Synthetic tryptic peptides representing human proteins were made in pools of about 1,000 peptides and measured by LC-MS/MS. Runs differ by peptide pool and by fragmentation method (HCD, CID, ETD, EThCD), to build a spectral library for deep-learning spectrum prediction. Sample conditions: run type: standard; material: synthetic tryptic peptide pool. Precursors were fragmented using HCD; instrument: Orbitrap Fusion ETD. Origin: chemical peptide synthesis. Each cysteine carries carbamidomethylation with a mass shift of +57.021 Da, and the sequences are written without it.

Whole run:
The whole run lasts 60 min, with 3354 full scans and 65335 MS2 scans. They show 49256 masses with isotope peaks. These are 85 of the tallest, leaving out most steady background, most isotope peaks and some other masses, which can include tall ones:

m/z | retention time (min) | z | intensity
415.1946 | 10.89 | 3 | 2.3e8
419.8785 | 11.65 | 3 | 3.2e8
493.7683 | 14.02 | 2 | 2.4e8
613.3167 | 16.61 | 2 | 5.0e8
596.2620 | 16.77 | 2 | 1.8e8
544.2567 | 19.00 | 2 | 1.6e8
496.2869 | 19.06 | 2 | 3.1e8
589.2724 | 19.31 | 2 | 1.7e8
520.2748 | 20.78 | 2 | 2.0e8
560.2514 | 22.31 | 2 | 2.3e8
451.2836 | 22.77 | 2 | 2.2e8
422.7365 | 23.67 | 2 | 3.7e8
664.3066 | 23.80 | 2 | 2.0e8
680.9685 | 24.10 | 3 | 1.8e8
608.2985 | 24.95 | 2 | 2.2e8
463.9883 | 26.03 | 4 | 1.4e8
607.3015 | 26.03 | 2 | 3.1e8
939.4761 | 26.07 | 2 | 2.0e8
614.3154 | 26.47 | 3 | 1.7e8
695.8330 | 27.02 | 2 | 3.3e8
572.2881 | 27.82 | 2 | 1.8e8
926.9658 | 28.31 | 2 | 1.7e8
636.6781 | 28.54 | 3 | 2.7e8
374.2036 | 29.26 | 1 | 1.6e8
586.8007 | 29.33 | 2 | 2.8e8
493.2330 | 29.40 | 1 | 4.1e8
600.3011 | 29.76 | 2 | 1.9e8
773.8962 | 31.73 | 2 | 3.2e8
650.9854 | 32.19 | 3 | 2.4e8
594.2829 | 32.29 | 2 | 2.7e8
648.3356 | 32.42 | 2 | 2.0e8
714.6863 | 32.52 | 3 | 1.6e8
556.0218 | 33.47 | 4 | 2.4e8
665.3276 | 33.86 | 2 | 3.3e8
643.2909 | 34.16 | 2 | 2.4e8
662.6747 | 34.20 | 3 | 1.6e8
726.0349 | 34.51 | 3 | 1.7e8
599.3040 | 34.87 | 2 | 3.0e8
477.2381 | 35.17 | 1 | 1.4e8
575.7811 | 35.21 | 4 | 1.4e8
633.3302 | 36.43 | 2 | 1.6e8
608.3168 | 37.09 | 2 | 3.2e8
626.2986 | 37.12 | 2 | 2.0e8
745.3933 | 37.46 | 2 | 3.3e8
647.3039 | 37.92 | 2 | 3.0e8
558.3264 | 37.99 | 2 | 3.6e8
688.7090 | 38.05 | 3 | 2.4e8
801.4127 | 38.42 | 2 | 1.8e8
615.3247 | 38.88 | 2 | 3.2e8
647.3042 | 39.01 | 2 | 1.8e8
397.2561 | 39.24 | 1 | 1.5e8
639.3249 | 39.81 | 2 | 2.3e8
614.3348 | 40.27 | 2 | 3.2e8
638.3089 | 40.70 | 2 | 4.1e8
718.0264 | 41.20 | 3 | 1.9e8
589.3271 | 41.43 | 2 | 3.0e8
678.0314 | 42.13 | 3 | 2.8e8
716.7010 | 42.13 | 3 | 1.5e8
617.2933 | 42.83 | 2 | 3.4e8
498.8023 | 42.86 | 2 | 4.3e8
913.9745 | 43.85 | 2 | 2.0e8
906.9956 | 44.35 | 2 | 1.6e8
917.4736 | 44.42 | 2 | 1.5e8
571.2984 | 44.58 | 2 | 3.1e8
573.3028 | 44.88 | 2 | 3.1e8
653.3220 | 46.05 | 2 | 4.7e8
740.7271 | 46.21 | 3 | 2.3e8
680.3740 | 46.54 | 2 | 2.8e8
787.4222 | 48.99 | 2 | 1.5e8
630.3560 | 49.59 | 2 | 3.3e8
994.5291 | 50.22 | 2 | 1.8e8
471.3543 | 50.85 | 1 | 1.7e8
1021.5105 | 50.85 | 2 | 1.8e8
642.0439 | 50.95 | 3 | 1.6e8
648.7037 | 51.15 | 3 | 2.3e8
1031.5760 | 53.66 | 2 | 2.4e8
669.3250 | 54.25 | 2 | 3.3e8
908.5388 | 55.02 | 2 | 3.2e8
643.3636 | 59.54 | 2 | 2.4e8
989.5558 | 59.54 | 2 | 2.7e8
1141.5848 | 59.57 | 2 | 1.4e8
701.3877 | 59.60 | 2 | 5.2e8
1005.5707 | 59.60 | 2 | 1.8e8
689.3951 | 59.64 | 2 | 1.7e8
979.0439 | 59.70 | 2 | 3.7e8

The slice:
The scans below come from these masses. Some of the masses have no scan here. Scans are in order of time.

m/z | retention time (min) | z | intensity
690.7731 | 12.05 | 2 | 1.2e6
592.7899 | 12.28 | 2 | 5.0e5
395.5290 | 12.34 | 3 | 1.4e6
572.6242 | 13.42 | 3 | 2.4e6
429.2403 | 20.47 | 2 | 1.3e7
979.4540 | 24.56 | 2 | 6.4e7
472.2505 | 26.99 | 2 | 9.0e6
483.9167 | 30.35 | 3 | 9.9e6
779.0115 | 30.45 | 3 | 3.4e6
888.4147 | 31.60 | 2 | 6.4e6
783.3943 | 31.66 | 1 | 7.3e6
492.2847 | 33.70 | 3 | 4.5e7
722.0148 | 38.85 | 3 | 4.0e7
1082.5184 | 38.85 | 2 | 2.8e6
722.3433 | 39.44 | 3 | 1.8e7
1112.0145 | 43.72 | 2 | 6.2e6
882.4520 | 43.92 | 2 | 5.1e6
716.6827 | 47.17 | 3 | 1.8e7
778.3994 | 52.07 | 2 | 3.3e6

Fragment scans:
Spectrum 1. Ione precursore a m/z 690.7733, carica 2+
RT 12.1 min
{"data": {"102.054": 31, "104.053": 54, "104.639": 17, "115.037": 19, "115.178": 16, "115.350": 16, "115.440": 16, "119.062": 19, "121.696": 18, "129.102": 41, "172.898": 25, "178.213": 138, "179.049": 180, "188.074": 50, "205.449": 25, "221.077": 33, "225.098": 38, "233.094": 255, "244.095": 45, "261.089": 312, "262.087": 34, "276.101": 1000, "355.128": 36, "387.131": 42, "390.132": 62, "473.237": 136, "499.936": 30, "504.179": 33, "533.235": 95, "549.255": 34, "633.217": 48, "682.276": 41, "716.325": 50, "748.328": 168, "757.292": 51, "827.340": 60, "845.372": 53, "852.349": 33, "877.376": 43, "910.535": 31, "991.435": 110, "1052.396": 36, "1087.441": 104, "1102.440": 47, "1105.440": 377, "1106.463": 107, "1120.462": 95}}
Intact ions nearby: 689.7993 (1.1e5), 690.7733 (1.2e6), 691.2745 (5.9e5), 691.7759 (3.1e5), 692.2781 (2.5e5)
Proposed sequence: MEENESQKCEP
Assignment confidence: confident
Identified fragments: 102.054 [imm. E]; 104.053 [imm. M]; 233.094 [a2]; 261.089 [b2]; 262.087 [b2 isotope]; 387.131 [y3-H2O]; 390.132 [b3]; 473.237 [internal-ESQK]; 504.179 [b4]; 533.235 [y4]; 633.217 [b5]; 682.276 [prec-NH3++]; 748.328 [y6]; 877.376 [y7]; 991.435 [y8]; 1102.440 [y9-H2O]; 1120.462 [y9]

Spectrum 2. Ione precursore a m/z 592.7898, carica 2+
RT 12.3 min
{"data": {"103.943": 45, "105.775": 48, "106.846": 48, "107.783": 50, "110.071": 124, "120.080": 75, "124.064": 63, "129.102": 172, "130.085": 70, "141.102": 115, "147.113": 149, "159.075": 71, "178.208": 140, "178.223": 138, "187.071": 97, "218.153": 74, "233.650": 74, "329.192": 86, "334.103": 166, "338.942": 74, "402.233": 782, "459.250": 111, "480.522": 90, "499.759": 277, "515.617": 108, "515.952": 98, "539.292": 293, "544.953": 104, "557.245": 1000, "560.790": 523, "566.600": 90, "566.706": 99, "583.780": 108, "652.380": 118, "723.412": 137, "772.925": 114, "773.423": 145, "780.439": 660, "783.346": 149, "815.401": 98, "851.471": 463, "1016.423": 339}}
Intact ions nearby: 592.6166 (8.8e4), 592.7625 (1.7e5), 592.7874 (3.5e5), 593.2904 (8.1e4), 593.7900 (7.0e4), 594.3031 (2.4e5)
Proposed sequence: ADM[Oxidation]AGALHPSAK
Assignment confidence: confident
Identified fragments: 110.071 [imm. H]; 129.102 [y1-H2O]; 130.085 [y1-NH3]; 147.113 [y1]; 159.075 [a2]; 187.071 [b2]; 218.153 [y2]; 334.103 [b3]; 402.233 [y4]; 499.759 [y10++]; 539.292 [y5]; 560.790 [prec-CH4SO++]; 583.780 [prec-H2O++]; 652.380 [y6]; 723.412 [y7]; 780.439 [y8]; 783.346 [b8]; 851.471 [y9]

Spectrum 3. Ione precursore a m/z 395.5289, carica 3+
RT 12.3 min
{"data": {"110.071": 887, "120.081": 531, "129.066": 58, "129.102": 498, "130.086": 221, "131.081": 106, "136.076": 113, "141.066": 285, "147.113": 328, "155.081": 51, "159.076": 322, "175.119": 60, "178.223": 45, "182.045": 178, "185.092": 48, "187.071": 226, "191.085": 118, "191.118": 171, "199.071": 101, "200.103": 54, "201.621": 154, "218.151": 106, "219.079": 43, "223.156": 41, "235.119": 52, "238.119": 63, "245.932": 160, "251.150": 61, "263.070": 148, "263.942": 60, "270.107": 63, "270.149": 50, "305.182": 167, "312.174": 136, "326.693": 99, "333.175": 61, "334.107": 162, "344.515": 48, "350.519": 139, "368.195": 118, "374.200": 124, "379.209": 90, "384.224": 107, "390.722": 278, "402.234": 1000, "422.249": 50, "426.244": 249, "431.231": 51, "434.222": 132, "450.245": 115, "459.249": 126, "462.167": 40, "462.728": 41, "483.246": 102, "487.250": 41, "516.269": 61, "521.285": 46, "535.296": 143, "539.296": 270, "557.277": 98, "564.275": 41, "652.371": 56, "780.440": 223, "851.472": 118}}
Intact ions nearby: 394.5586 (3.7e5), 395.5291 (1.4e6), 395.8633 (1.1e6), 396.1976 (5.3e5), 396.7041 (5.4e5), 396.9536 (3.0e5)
Same neutral mass as scan 2, in a different charge state and at about the same time. Shared peaks include that scan's b3, y1, y2, y4, y5, y6, y8 and y9.
Proposed sequence: ADM[Oxidation]AGALHPSAK
Assignment confidence: confident
Identified fragments: 110.071 [imm. H]; 129.066 [internal-AG]; 129.102 [y1-H2O]; 130.086 [y1-NH3]; 147.113 [y1]; 159.076 [a2]; 185.092 [internal-PS]; 187.071 [b2]; 191.085 [internal-M[Oxidation]A-CO]; 200.103 [internal-AGA]; 201.621 [y4++]; 218.151 [y2]; 219.079 [internal-M[Oxidation]A]; 223.156 [internal-LH-CO]; 235.119 [internal-HP]; 251.150 [internal-LH]; 263.070 [internal-DM[Oxidation]]; 270.107 [b3-CH4SO]; 270.149 [y5++]; 305.182 [y3]; 326.693 [y6++]; 334.107 [b3]; 374.200 [prec-CH4SO+++]; 379.209 [internal-GALH]; 384.224 [y4-H2O]; 390.722 [y8++]; 402.234 [y4]; 426.244 [y9++]; 462.167 [b5]; 521.285 [y5-H2O]; 539.296 [y5]; 557.277 [y11++]; 652.371 [y6]; 780.440 [y8]; 851.472 [y9]

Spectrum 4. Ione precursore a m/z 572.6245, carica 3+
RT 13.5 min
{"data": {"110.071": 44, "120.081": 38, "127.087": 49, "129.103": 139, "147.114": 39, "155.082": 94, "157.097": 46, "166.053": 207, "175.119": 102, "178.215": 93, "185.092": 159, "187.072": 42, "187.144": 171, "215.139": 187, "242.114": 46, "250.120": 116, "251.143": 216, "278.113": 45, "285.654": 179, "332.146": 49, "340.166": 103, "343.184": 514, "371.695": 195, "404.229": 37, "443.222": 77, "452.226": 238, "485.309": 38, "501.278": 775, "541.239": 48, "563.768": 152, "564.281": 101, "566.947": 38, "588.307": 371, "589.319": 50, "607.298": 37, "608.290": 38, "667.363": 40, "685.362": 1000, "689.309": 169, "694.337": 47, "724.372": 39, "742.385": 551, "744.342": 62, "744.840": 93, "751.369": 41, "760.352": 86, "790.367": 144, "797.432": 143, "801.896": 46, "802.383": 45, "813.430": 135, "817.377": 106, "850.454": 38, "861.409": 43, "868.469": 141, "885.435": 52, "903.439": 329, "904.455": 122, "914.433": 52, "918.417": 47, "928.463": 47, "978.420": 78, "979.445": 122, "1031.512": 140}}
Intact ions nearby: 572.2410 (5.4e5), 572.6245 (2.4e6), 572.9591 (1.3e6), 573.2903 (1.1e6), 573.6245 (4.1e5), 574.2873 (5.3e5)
Proposed sequence: ITAKASSEDAGPSPQTR
Assignment confidence: confident
Identified fragments: 127.087 [internal-GP-CO]; 155.082 [internal-GP]; 157.097 [internal-PS-CO]; 175.119 [y1]; 185.092 [internal-PS]; 187.072 [internal-DA]; 187.144 [a2]; 215.139 [b2]; 242.114 [internal-GPS]; 251.143 [y4++]; 285.654 [y5-H2O++]; 343.184 [y6++]; 371.695 [y7++]; 404.229 [y3]; 443.222 [b9-H2O++]; 452.226 [b9++]; 485.309 [b5]; 501.278 [y4]; 563.768 [y11-H2O++]; 566.947 [prec-NH3+++]; 588.307 [y5]; 589.319 [y5 isotope]; 608.290 [b13++]; 667.363 [y6-H2O]; 685.362 [y6]; 724.372 [y7-H2O]; 742.385 [y7]; 751.369 [y15++]; 801.896 [y16++]; 813.430 [y8]; 885.435 [b9-H2O]; 903.439 [b9]; 904.455 [b9 isotope]; 928.463 [y9]; 1031.512 [b11]

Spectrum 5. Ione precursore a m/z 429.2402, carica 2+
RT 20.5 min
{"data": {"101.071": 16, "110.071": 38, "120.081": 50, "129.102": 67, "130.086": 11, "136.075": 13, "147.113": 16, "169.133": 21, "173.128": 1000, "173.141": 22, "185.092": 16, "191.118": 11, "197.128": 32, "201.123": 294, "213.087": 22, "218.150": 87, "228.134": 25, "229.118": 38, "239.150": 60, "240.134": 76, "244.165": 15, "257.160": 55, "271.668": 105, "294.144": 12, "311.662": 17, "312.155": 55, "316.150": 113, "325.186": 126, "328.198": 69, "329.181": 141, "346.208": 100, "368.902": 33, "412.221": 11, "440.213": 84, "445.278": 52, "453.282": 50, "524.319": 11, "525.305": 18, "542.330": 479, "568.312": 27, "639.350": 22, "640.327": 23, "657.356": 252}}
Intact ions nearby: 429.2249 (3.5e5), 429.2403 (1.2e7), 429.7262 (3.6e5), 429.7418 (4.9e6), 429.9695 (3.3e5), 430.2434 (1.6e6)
Proposed sequence: SLDPVQKA
Assignment confidence: confident
Identified fragments: 101.071 [imm. Q]; 169.133 [internal-PV-CO]; 173.128 [a2]; 185.092 [internal-DP-CO]; 197.128 [internal-PV]; 201.123 [b2]; 213.087 [internal-DP]; 218.150 [y2]; 228.134 [internal-VQ]; 229.118 [internal-LD]; 257.160 [internal-QK]; 271.668 [y5++]; 312.155 [internal-DPV]; 316.150 [b3]; 325.186 [internal-PVQ]; 328.198 [y3-H2O]; 329.181 [y6++]; 346.208 [y3]; 440.213 [internal-DPVQ]; 445.278 [y4]; 453.282 [internal-PVQK]; 525.305 [y5-NH3]; 542.330 [y5]; 639.350 [y6-H2O]; 640.327 [b6]; 657.356 [y6]

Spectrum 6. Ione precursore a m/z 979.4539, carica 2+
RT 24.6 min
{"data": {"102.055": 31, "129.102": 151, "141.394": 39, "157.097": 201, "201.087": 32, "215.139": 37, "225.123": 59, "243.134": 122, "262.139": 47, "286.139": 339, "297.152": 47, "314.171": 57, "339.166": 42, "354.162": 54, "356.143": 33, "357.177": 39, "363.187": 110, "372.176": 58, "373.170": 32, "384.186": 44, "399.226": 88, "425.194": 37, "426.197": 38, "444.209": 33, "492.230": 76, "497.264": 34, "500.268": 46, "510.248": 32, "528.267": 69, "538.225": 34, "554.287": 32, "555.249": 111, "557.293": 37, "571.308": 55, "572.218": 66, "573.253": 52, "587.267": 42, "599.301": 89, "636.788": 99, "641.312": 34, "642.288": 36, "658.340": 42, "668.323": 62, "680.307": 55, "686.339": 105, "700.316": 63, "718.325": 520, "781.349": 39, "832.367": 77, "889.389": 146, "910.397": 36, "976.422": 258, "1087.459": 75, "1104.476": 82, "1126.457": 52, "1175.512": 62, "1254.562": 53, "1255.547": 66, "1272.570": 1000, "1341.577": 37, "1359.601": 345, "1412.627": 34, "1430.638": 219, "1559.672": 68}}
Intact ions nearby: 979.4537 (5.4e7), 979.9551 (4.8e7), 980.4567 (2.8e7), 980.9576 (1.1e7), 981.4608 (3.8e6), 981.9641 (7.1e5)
Proposed sequence: GVELEASPAQSGNPEETDK
Assignment confidence: confident
Identified fragments: 102.055 [imm. E]; 129.102 [a2]; 157.097 [b2]; 201.087 [internal-EA]; 215.139 [internal-EL-CO]; 225.123 [internal-EL-H2O]; 243.134 [internal-EL]; 262.139 [y2]; 286.139 [b3]; 297.152 [internal-PAQ]; 314.171 [internal-LEA]; 354.162 [internal-ELE-H2O]; 356.143 [internal-PEE]; 363.187 [y3]; 372.176 [internal-ELE]; 384.186 [internal-SPAQ]; 399.226 [b4]; 492.230 [y4]; 500.268 [a5]; 528.267 [b5]; 555.249 [internal-PAQSGN]; 571.308 [a6]; 572.218 [internal-PEETD]; 599.301 [b6]; 636.788 [y12++]; 658.340 [a7]; 668.323 [b7-H2O]; 680.307 [y13++]; 686.339 [b7]; 700.316 [y6-H2O]; 718.325 [y6]; 832.367 [y7]; 889.389 [y8]; 976.422 [y9]; 1087.459 [y10-NH3]; 1104.476 [y10]; 1175.512 [y11]; 1254.562 [y12-H2O]; 1255.547 [y12-NH3]; 1272.570 [y12]; 1359.601 [y13]; 1412.627 [y14-H2O]; 1430.638 [y14]; 1559.672 [y15]

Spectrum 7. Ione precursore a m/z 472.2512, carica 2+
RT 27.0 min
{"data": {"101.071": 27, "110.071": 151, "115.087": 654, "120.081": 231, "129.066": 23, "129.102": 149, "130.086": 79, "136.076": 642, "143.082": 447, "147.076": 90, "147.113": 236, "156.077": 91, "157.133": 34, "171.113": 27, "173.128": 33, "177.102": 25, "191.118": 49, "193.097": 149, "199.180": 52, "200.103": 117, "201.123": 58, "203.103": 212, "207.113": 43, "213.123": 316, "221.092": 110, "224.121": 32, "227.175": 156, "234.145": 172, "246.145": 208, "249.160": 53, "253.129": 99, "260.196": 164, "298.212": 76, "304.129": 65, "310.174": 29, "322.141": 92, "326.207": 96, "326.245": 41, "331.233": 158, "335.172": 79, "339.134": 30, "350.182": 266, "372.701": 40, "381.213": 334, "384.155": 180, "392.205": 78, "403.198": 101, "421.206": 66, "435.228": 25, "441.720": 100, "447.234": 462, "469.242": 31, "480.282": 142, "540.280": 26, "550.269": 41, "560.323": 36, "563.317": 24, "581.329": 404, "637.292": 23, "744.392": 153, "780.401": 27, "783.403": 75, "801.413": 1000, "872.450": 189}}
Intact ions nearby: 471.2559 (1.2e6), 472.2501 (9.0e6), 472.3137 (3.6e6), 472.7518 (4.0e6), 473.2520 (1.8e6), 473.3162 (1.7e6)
Proposed sequence: AAGYTVFSK
Assignment confidence: probable
Identified fragments: 101.071 [internal-AG-CO]; 115.087 [a2]; 120.081 [imm. F]; 129.066 [internal-AG]; 129.102 [y1-H2O]; 130.086 [y1-NH3]; 136.076 [imm. Y]; 143.082 [b2]; 147.113 [y1]; 173.128 [internal-TV-CO]; 193.097 [internal-GY-CO]; 200.103 [b3]; 201.123 [internal-TV]; 221.092 [internal-GY]; 234.145 [y2]; 304.129 [internal-GYT-H2O]; 322.141 [internal-GYT]; 372.701 [y6++]; 381.213 [y3]; 392.205 [y7-H2O++]; 421.206 [internal-GYTV]; 435.228 [internal-TVFS]; 480.282 [y4]; 563.317 [y5-H2O]; 581.329 [y5]; 744.392 [y6]; 783.403 [y7-H2O]; 801.413 [y7]; 872.450 [y8]

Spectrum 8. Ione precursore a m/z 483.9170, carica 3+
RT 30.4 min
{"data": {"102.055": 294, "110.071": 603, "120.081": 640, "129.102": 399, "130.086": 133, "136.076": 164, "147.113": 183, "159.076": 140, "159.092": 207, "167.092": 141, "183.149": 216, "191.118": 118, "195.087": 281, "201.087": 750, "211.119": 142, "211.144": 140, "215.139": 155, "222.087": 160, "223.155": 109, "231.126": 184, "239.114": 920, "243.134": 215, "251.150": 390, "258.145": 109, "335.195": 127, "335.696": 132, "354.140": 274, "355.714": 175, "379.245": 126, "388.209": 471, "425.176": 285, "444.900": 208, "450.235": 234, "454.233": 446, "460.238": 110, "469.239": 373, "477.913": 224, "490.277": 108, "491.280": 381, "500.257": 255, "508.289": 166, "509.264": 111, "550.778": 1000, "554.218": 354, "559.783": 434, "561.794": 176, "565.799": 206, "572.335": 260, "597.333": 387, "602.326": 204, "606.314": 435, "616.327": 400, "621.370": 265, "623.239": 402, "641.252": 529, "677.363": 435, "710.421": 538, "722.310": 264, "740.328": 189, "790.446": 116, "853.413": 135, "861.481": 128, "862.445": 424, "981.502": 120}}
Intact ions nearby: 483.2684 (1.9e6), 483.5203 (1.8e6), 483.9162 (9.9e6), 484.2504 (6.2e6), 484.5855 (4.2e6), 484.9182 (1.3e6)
Proposed sequence: THDAESVLKHLEA
Assignment confidence: confident
Identified fragments: 102.055 [imm. E]; 110.071 [imm. H]; 201.087 [y2-H2O]; 211.119 [a2]; 215.139 [internal-LE-CO]; 223.155 [internal-HL-CO]; 239.114 [b2]; 243.134 [internal-LE]; 251.150 [internal-HL]; 354.140 [b3]; 355.714 [y6++]; 379.245 [internal-LKH]; 425.176 [b4]; 450.235 [y12+++]; 469.239 [y4]; 477.913 [prec-H2O+++]; 508.289 [internal-KHLE]; 550.778 [b10-H2O++]; 554.218 [b5]; 559.783 [b10++]; 597.333 [y5]; 606.314 [y11++]; 616.327 [b11++]; 623.239 [b6-H2O]; 641.252 [b6]; 710.421 [y6]; 722.310 [b7-H2O]; 740.328 [b7]; 853.413 [b8]; 981.502 [b9]

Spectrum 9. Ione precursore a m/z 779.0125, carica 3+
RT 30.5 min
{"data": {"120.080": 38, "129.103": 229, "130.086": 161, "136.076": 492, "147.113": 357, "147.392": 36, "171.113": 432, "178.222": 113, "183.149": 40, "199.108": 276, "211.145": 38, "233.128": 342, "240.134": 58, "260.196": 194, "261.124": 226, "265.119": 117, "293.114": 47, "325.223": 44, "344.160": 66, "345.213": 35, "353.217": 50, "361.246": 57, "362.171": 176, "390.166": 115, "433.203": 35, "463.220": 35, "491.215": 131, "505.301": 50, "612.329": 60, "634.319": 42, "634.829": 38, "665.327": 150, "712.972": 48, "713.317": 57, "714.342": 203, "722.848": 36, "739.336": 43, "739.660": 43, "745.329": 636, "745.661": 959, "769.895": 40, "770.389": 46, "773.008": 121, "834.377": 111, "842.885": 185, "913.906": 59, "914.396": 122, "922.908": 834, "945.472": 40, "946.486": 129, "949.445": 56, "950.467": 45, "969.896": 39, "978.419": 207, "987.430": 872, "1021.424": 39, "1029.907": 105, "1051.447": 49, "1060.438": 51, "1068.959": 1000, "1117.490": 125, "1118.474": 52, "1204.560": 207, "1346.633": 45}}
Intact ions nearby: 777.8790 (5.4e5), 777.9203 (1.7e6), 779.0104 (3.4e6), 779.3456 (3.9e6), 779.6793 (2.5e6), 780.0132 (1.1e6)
Proposed sequence: TPYECQECGERFICGSTLK
Assignment confidence: confident
Identified fragments: 120.080 [imm. F]; 129.103 [y1-H2O]; 130.086 [y1-NH3]; 136.076 [imm. Y]; 147.113 [y1]; 171.113 [a2]; 199.108 [b2]; 233.128 [internal-PY-CO]; 260.196 [y2]; 261.124 [internal-PY]; 265.119 [internal-YE-CO]; 293.114 [internal-YE]; 344.160 [b3-H2O]; 361.246 [y3]; 362.171 [b3]; 390.166 [internal-PYE]; 463.220 [a4]; 491.215 [b4]; 505.301 [y5]; 634.319 [y11++]; 634.829 [y11++ isotope]; 665.327 [y6]; 712.972 [y17+++]; 713.317 [y17+++ isotope]; 714.342 [y12++]; 745.329 [y18+++]; 745.661 [y18+++ isotope]; 773.008 [prec-H2O+++]; 834.377 [y14-NH3++]; 842.885 [y14++]; 913.906 [y15-H2O++]; 914.396 [y15-NH3++]; 922.908 [y15++]; 978.419 [y16-H2O++]; 987.430 [y16++]; 1029.907 [b17-NH3++]; 1060.438 [y17-NH3++]; 1068.959 [y17++]; 1117.490 [y18++]

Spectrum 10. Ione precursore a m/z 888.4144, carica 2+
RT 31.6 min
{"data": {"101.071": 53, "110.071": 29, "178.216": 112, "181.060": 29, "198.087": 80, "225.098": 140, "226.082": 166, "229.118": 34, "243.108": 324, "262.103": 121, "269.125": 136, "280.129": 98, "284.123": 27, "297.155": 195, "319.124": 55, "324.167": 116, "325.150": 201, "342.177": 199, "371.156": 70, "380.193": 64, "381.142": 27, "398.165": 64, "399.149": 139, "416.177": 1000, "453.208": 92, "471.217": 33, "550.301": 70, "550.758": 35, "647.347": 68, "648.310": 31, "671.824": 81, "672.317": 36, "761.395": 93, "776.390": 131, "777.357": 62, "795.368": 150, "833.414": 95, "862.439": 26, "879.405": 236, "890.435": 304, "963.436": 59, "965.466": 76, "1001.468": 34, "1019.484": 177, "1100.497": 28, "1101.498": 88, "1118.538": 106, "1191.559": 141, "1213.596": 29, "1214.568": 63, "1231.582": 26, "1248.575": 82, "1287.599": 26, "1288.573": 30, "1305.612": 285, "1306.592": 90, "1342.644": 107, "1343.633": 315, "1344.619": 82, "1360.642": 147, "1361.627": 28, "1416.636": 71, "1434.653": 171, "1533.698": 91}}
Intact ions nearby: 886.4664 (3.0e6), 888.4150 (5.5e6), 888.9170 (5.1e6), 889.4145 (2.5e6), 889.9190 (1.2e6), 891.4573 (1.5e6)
Proposed sequence: QNVEGGPEGLHLEPGNE
Assignment confidence: confident
Identified fragments: 101.071 [a1]; 110.071 [imm. H]; 225.098 [b2-H2O]; 226.082 [b2-NH3]; 229.118 [internal-VE]; 243.108 [b2]; 262.103 [y2]; 269.125 [internal-PGN]; 284.123 [internal-GPE]; 319.124 [y3]; 324.167 [b3-H2O]; 325.150 [b3-NH3]; 342.177 [b3]; 380.193 [internal-HLE]; 398.165 [y4-H2O]; 399.149 [y4-NH3]; 416.177 [y4]; 453.208 [b4-H2O]; 471.217 [b4]; 550.758 [b11-H2O++]; 647.347 [internal-PEGLHL]; 671.824 [b13-H2O++]; 672.317 [b13-NH3++]; 777.357 [y7-H2O]; 795.368 [y7]; 879.405 [prec-H2O++]; 890.435 [y8-H2O]; 963.436 [b10-H2O]; 965.466 [y9]; 1100.497 [b11-H2O]; 1101.498 [b11-NH3]; 1118.538 [b11]; 1191.559 [y11]; 1213.596 [b12-H2O]; 1214.568 [b12-NH3]; 1231.582 [b12]; 1248.575 [y12]; 1287.599 [y13-H2O]; 1288.573 [y13-NH3]; 1305.612 [y13]; 1342.644 [b13-H2O]; 1343.633 [b13-NH3]; 1344.619 [b13-NH3 isotope]; 1360.642 [b13]; 1361.627 [b13 isotope]; 1416.636 [y14-H2O]; 1434.653 [y14]; 1533.698 [y15]

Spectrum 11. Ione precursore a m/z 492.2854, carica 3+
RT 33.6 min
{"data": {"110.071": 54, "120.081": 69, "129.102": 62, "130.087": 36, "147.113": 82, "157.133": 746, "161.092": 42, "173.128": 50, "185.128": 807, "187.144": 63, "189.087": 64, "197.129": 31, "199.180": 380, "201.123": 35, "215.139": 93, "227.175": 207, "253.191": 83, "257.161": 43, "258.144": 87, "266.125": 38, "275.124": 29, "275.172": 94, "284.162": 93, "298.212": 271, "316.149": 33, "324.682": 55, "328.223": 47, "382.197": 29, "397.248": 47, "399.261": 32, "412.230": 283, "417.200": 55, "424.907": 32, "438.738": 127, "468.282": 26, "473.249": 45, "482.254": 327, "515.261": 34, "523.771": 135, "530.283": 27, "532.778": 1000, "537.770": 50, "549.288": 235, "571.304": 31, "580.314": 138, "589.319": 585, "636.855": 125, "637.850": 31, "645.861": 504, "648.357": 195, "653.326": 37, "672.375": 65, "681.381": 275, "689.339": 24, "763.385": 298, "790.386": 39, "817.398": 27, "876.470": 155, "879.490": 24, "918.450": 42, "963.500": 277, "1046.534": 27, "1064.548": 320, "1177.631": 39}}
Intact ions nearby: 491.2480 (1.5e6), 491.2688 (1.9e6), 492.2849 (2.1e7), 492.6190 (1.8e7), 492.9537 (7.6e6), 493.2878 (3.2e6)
Proposed sequence: LALLTSLDVHHQK
Assignment confidence: confident
Identified fragments: 110.071 [imm. H]; 129.102 [y1-H2O]; 130.087 [y1-NH3]; 147.113 [y1]; 157.133 [a2]; 161.092 [internal-TS-CO]; 173.128 [internal-SL-CO]; 185.128 [b2]; 187.144 [internal-LT-CO]; 189.087 [internal-TS]; 197.129 [internal-LT-H2O]; 199.180 [internal-LL-CO]; 201.123 [internal-SL]; 215.139 [internal-LT]; 227.175 [internal-LL]; 257.161 [y2-H2O]; 258.144 [y2-NH3]; 266.125 [internal-HQ]; 275.124 [internal-HH]; 275.172 [y2]; 298.212 [b3]; 316.149 [internal-SLD]; 324.682 [y5++]; 328.223 [internal-LLT]; 382.197 [y6++]; 399.261 [internal-ALLT]; 412.230 [y3]; 417.200 [internal-TSLD]; 438.738 [y7++]; 473.249 [y8-H2O++]; 482.254 [y8++]; 523.771 [y9-H2O++]; 532.778 [y9++]; 549.288 [y4]; 580.314 [y10-H2O++]; 589.319 [y10++]; 636.855 [y11-H2O++]; 645.861 [y11++]; 648.357 [y5]; 672.375 [y12-H2O++]; 681.381 [y12++]; 763.385 [y6]; 876.470 [y7]; 963.500 [y8]; 1046.534 [y9-H2O]; 1064.548 [y9]; 1177.631 [y10]

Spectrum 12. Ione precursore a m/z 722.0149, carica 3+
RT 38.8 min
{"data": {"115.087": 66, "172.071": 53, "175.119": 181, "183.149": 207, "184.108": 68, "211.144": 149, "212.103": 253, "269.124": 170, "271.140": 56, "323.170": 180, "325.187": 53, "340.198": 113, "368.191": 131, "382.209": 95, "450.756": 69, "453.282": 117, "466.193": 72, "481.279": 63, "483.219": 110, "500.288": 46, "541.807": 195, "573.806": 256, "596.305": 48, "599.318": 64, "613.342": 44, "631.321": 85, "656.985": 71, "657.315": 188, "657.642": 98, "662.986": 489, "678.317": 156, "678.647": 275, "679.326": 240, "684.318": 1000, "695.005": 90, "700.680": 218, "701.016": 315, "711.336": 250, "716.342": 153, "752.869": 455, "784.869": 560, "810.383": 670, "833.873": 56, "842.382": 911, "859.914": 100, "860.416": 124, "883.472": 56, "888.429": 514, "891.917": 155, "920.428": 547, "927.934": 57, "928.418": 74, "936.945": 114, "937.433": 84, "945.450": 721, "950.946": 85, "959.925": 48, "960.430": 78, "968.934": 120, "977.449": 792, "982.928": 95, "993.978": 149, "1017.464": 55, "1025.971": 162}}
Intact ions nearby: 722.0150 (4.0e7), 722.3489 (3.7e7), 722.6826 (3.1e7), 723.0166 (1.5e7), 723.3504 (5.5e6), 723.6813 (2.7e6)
Proposed sequence: LPNGVDFCDM[Oxidation]VGNVVRAER
Assignment confidence: confident
Identified fragments: 175.119 [y1]; 183.149 [a2]; 211.144 [b2]; 269.124 [internal-PNG]; 271.140 [internal-NGV]; 325.187 [b3]; 368.191 [internal-PNGV]; 382.209 [b4]; 450.756 [y8++]; 453.282 [a5]; 481.279 [b5]; 483.219 [internal-PNGVD]; 500.288 [y9++]; 541.807 [y10-CH4SO++]; 573.806 [y10++]; 596.305 [b6]; 599.318 [y11-CH4SO++]; 613.342 [y5-NH3]; 631.321 [y11++]; 679.326 [y12-CH4SO++]; 684.318 [y18+++]; 700.680 [prec-CH4SO+++]; 701.016 [prec-CH4SO+++ isotope]; 711.336 [y12++]; 716.342 [prec-NH3+++]; 752.869 [y13-CH4SO++]; 784.869 [y13++]; 810.383 [y14-CH4SO++]; 833.873 [y14-NH3++]; 842.382 [y14++]; 859.914 [y15-CH4SO++]; 860.416 [y15-CH4SO++ isotope]; 883.472 [y8-NH3]; 888.429 [y16-CH4SO++]; 891.917 [y15++]; 920.428 [y16++]; 945.450 [y17-CH4SO++]; 968.934 [y17-NH3++]; 977.449 [y17++]; 993.978 [y18-CH4SO++]; 1017.464 [y18-NH3++]; 1025.971 [y18++]

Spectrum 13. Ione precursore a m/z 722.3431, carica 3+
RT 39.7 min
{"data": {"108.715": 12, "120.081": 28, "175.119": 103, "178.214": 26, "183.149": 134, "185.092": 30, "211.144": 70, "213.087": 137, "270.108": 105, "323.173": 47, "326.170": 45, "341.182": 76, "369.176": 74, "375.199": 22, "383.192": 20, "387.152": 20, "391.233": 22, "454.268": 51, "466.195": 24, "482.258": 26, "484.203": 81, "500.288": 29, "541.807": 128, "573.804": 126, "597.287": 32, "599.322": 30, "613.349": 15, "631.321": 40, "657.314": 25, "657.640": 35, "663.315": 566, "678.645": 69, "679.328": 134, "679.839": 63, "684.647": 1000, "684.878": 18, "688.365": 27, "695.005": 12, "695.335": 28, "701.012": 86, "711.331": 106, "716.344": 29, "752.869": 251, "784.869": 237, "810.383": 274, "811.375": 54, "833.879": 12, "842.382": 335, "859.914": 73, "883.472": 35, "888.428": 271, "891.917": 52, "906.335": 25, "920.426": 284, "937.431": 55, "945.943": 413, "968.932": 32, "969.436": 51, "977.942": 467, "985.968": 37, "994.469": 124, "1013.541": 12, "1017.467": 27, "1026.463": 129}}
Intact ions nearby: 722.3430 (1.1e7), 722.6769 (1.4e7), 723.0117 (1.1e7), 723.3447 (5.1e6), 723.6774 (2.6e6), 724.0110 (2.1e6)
Against scan 12, the neutral mass is about 0.98 Da heavier. Shared peaks include that scan's y9++, y10++, y11++, y12++, y13++, y14++, y15++ and y16++. Shifted by that mass, divided by the ion's charge: that scan's b3 to 326.170, b4 to 383.192, b5 to 482.258, b6 to 597.287, y17++ to 977.942.
Proposed sequence: LPN[Deamidated]GVDFCDM[Oxidation]VGNVVRAER
Assignment confidence: confident
Identified fragments: 120.081 [imm. F]; 175.119 [y1]; 183.149 [a2]; 211.144 [b2]; 270.108 [internal-PN[Deamidated]G]; 326.170 [b3]; 369.176 [internal-PN[Deamidated]GV]; 375.199 [y3]; 383.192 [b4]; 387.152 [internal-N[Deamidated]GVD]; 454.268 [a5]; 482.258 [b5]; 484.203 [internal-PN[Deamidated]GVD]; 500.288 [y9++]; 541.807 [y10-CH4SO++]; 573.804 [y10++]; 597.287 [b6]; 599.322 [y11-CH4SO++]; 631.321 [y11++]; 679.328 [y12-CH4SO++]; 679.839 [y12-CH4SO++ isotope]; 684.647 [y18+++]; 701.012 [prec-CH4SO+++]; 711.331 [y12++]; 716.344 [prec-H2O+++]; 752.869 [y13-CH4SO++]; 784.869 [y13++]; 810.383 [y14-CH4SO++]; 842.382 [y14++]; 859.914 [y15-CH4SO++]; 883.472 [y8-NH3]; 888.428 [y16-CH4SO++]; 891.917 [y15++]; 920.426 [y16++]; 945.943 [y17-CH4SO++]; 968.932 [y17-H2O++]; 969.436 [y17-H2O++ isotope]; 977.942 [y17++]; 994.469 [y18-CH4SO++]; 1017.467 [y18-H2O++]; 1026.463 [y18++]

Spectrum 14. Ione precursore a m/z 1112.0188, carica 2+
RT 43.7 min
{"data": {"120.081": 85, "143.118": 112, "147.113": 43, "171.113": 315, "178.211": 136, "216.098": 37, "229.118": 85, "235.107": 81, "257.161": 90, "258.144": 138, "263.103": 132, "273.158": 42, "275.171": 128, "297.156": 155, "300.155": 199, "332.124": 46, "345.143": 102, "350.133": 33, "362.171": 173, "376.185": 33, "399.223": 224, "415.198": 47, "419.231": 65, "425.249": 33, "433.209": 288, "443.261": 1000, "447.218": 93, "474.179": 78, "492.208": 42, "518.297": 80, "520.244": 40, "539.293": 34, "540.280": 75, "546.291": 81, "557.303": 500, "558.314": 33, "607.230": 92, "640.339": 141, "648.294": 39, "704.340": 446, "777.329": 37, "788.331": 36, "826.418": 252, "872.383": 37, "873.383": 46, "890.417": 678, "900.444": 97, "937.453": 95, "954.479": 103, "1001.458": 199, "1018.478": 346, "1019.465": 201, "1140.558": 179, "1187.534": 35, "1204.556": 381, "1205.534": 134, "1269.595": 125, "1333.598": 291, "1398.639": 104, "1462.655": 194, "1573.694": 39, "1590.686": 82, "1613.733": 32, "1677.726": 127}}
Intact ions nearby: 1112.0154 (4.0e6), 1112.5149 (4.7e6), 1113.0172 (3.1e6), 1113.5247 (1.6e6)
Proposed sequence: VAIDFSQEEWQWM[Oxidation]NPAQK
Assignment confidence: confident
Identified fragments: 120.081 [imm. F]; 143.118 [a2]; 147.113 [y1]; 171.113 [b2]; 216.098 [internal-SQ]; 229.118 [internal-ID]; 235.107 [internal-FS]; 257.161 [y2-H2O]; 258.144 [y2-NH3]; 263.103 [internal-DF]; 275.171 [y2]; 297.156 [internal-PAQ]; 300.155 [internal-AID]; 332.124 [internal-DFS-H2O]; 345.143 [internal-SQE]; 350.133 [internal-DFS]; 376.185 [internal-IDF]; 399.223 [b4]; 425.249 [y4-H2O]; 443.261 [y4]; 447.218 [internal-AIDF]; 474.179 [internal-SQEE]; 492.208 [internal-FSQE]; 518.297 [a5]; 540.280 [y5-NH3]; 546.291 [b5]; 557.303 [y5]; 558.314 [y5 isotope]; 640.339 [y6-CH4SO]; 704.340 [y6]; 826.418 [y7-CH4SO]; 890.417 [b8]; 954.479 [y8-CH4SO]; 1001.458 [b9-H2O]; 1018.478 [y8]; 1019.465 [b9]; 1140.558 [y9-CH4SO]; 1187.534 [b10-H2O]; 1204.556 [y9]; 1205.534 [b10]; 1269.595 [y10-CH4SO]; 1333.598 [b11]; 1398.639 [y11-CH4SO]; 1462.655 [y11]; 1590.686 [y12]; 1613.733 [y13-CH4SO]; 1677.726 [y13]

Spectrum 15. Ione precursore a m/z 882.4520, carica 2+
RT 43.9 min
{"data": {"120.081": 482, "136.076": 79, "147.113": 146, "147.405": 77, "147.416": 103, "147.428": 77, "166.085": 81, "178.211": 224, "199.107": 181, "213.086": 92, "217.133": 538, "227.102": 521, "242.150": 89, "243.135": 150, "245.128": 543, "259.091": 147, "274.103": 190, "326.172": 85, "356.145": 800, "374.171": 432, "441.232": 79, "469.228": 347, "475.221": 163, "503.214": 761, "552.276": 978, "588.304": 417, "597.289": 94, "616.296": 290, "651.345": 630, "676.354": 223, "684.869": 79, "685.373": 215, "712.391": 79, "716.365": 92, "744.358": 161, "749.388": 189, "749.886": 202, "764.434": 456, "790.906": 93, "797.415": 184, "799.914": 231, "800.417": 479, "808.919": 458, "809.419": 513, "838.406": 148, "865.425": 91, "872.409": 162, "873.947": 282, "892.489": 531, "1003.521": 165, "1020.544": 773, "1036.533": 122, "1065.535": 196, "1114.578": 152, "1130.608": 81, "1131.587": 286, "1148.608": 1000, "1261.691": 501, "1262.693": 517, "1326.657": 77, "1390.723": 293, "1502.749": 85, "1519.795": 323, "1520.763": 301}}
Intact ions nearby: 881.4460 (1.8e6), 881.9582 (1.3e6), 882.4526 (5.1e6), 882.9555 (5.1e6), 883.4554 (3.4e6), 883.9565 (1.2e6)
Proposed sequence: FPEEIQQQIVRETF
Assignment confidence: confident
Identified fragments: 120.081 [imm. F]; 166.085 [y1]; 199.107 [internal-PE-CO]; 217.133 [a2]; 227.102 [internal-PE]; 242.150 [internal-IQ]; 243.135 [internal-EI]; 245.128 [b2]; 259.091 [internal-EE]; 356.145 [internal-PEE]; 374.171 [b3]; 469.228 [internal-PEEI]; 475.221 [a4]; 503.214 [b4]; 552.276 [y4]; 588.304 [a5]; 597.289 [internal-PEEIQ]; 616.296 [b5]; 651.345 [y5]; 676.354 [b11-NH3++]; 684.869 [b11++]; 716.365 [a6]; 744.358 [b6]; 749.388 [b12++]; 749.886 [b12++ isotope]; 764.434 [y6]; 790.906 [b13-H2O++]; 799.914 [b13++]; 808.919 [y13++]; 809.419 [y13++ isotope]; 872.409 [b7]; 873.947 [prec-NH3++]; 892.489 [y7]; 1003.521 [y8-NH3]; 1020.544 [y8]; 1130.608 [y9-H2O]; 1131.587 [y9-NH3]; 1148.608 [y9]; 1261.691 [y10]; 1262.693 [y10 isotope]; 1390.723 [y11]; 1502.749 [y12-NH3]; 1519.795 [y12]

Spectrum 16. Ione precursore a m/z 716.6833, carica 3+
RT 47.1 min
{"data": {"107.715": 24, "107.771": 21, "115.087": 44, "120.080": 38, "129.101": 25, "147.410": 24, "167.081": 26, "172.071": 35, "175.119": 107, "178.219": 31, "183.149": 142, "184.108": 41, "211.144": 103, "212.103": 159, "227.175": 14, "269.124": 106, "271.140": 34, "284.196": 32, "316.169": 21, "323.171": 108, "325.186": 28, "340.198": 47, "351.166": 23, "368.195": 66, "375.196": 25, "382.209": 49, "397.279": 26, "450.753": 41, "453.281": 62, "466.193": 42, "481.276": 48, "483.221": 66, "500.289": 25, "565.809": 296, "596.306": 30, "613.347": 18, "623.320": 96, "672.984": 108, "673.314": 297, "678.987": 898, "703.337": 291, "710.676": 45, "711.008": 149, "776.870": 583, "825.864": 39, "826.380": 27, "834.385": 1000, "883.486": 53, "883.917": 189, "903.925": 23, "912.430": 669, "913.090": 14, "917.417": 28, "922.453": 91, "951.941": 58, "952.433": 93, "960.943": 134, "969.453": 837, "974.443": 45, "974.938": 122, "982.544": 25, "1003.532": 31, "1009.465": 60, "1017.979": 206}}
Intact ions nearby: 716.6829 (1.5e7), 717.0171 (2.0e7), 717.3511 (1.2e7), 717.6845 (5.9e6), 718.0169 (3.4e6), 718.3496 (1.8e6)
Relative to scan 12, the neutral mass is about 15.99 Da lighter. Shared peaks include scan 12's b2, b3, b4, b5, b6, y1, y8++ and y9++. Moved by the same mass, divided by the ion's charge: scan 12's y10++ to 565.809, y11++ to 623.320, y12++ to 703.337, y13++ to 776.870, y14++ to 834.385.
Proposed sequence: LPNGVDFCDMVGNVVRAER
Assignment confidence: confident
Identified fragments: 120.080 [imm. F]; 172.071 [internal-NG]; 175.119 [y1]; 183.149 [a2]; 184.108 [internal-PN-CO]; 211.144 [b2]; 212.103 [internal-PN]; 269.124 [internal-PNG]; 271.140 [internal-NGV]; 325.186 [b3]; 368.195 [internal-PNGV]; 375.196 [y3]; 382.209 [b4]; 450.753 [y8++]; 453.281 [a5]; 481.276 [b5]; 483.221 [internal-PNGVD]; 500.289 [y9++]; 565.809 [y10++]; 596.306 [b6]; 613.347 [y5-NH3]; 623.320 [y11++]; 678.987 [y18+++]; 703.337 [y12++]; 710.676 [prec-H2O+++]; 711.008 [prec-NH3+++]; 776.870 [y13++]; 825.864 [y14-NH3++]; 826.380 [y14-NH3++ isotope]; 834.385 [y14++]; 883.917 [y15++]; 912.430 [y16++]; 960.943 [y17-NH3++]; 969.453 [y17++]; 982.544 [y9-NH3]; 1009.465 [y18-NH3++]; 1017.979 [y18++]

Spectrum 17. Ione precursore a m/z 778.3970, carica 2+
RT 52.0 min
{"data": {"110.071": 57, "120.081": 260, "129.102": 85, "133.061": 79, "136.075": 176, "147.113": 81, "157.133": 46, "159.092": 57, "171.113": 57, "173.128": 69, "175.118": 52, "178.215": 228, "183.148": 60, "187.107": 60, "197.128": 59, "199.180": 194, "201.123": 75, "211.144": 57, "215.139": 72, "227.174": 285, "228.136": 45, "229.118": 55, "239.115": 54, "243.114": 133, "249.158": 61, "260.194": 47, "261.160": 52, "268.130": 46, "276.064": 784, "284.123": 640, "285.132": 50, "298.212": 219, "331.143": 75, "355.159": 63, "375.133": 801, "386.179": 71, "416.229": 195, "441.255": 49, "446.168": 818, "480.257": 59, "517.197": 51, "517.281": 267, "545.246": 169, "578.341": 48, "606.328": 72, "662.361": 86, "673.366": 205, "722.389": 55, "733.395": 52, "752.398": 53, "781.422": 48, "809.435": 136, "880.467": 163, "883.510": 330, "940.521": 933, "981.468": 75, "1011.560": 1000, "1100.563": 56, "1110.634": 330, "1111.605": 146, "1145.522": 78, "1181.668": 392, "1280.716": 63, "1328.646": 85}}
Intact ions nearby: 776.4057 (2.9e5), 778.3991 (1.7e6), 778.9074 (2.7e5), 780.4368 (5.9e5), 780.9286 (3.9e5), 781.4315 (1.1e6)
Proposed sequence: DCVAVAGPLGVTHFL
Assignment confidence: probable
Identified fragments: 110.071 [imm. H]; 120.081 [imm. F]; 171.113 [internal-VA]; 173.128 [internal-VT-CO]; 183.148 [internal-PL-CO]; 201.123 [internal-VT]; 211.144 [internal-PL]; 228.136 [internal-VAG]; 239.115 [internal-TH]; 261.160 [y2-H2O]; 276.064 [b2]; 285.132 [internal-HF]; 331.143 [internal-CVA]; 375.133 [b3]; 386.179 [internal-THF]; 416.229 [y3]; 446.168 [b4]; 517.281 [y4]; 545.246 [b5]; 673.366 [y6]; 883.510 [y8]; 940.521 [y9]; 1011.560 [y10]; 1110.634 [y11]; 1181.668 [y12]; 1280.716 [y13]

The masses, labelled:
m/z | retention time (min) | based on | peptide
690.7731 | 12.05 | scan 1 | MEENESQKCEP
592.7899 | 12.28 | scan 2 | ADM[Oxidation]AGALHPSAK
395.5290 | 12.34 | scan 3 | ADM[Oxidation]AGALHPSAK
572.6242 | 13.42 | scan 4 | ITAKASSEDAGPSPQTR
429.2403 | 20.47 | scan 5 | SLDPVQKA
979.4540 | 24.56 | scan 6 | GVELEASPAQSGNPEETDK
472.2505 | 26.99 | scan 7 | AAGYTVFSK
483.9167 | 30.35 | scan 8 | THDAESVLKHLEA
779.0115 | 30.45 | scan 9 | TPYECQECGERFICGSTLK
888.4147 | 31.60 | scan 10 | QNVEGGPEGLHLEPGNE
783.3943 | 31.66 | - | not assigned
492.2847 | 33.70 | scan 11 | LALLTSLDVHHQK
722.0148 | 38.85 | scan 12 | LPNGVDFCDM[Oxidation]VGNVVRAER
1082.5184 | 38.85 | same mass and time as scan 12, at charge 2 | LPNGVDFCDM[Oxidation]VGNVVRAER
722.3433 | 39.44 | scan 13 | LPN[Deamidated]GVDFCDM[Oxidation]VGNVVRAER
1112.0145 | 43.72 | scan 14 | VAIDFSQEEWQWM[Oxidation]NPAQK
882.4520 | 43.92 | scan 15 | FPEEIQQQIVRETF
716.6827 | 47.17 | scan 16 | LPNGVDFCDMVGNVVRAER
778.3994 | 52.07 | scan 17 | DCVAVAGPLGVTHFL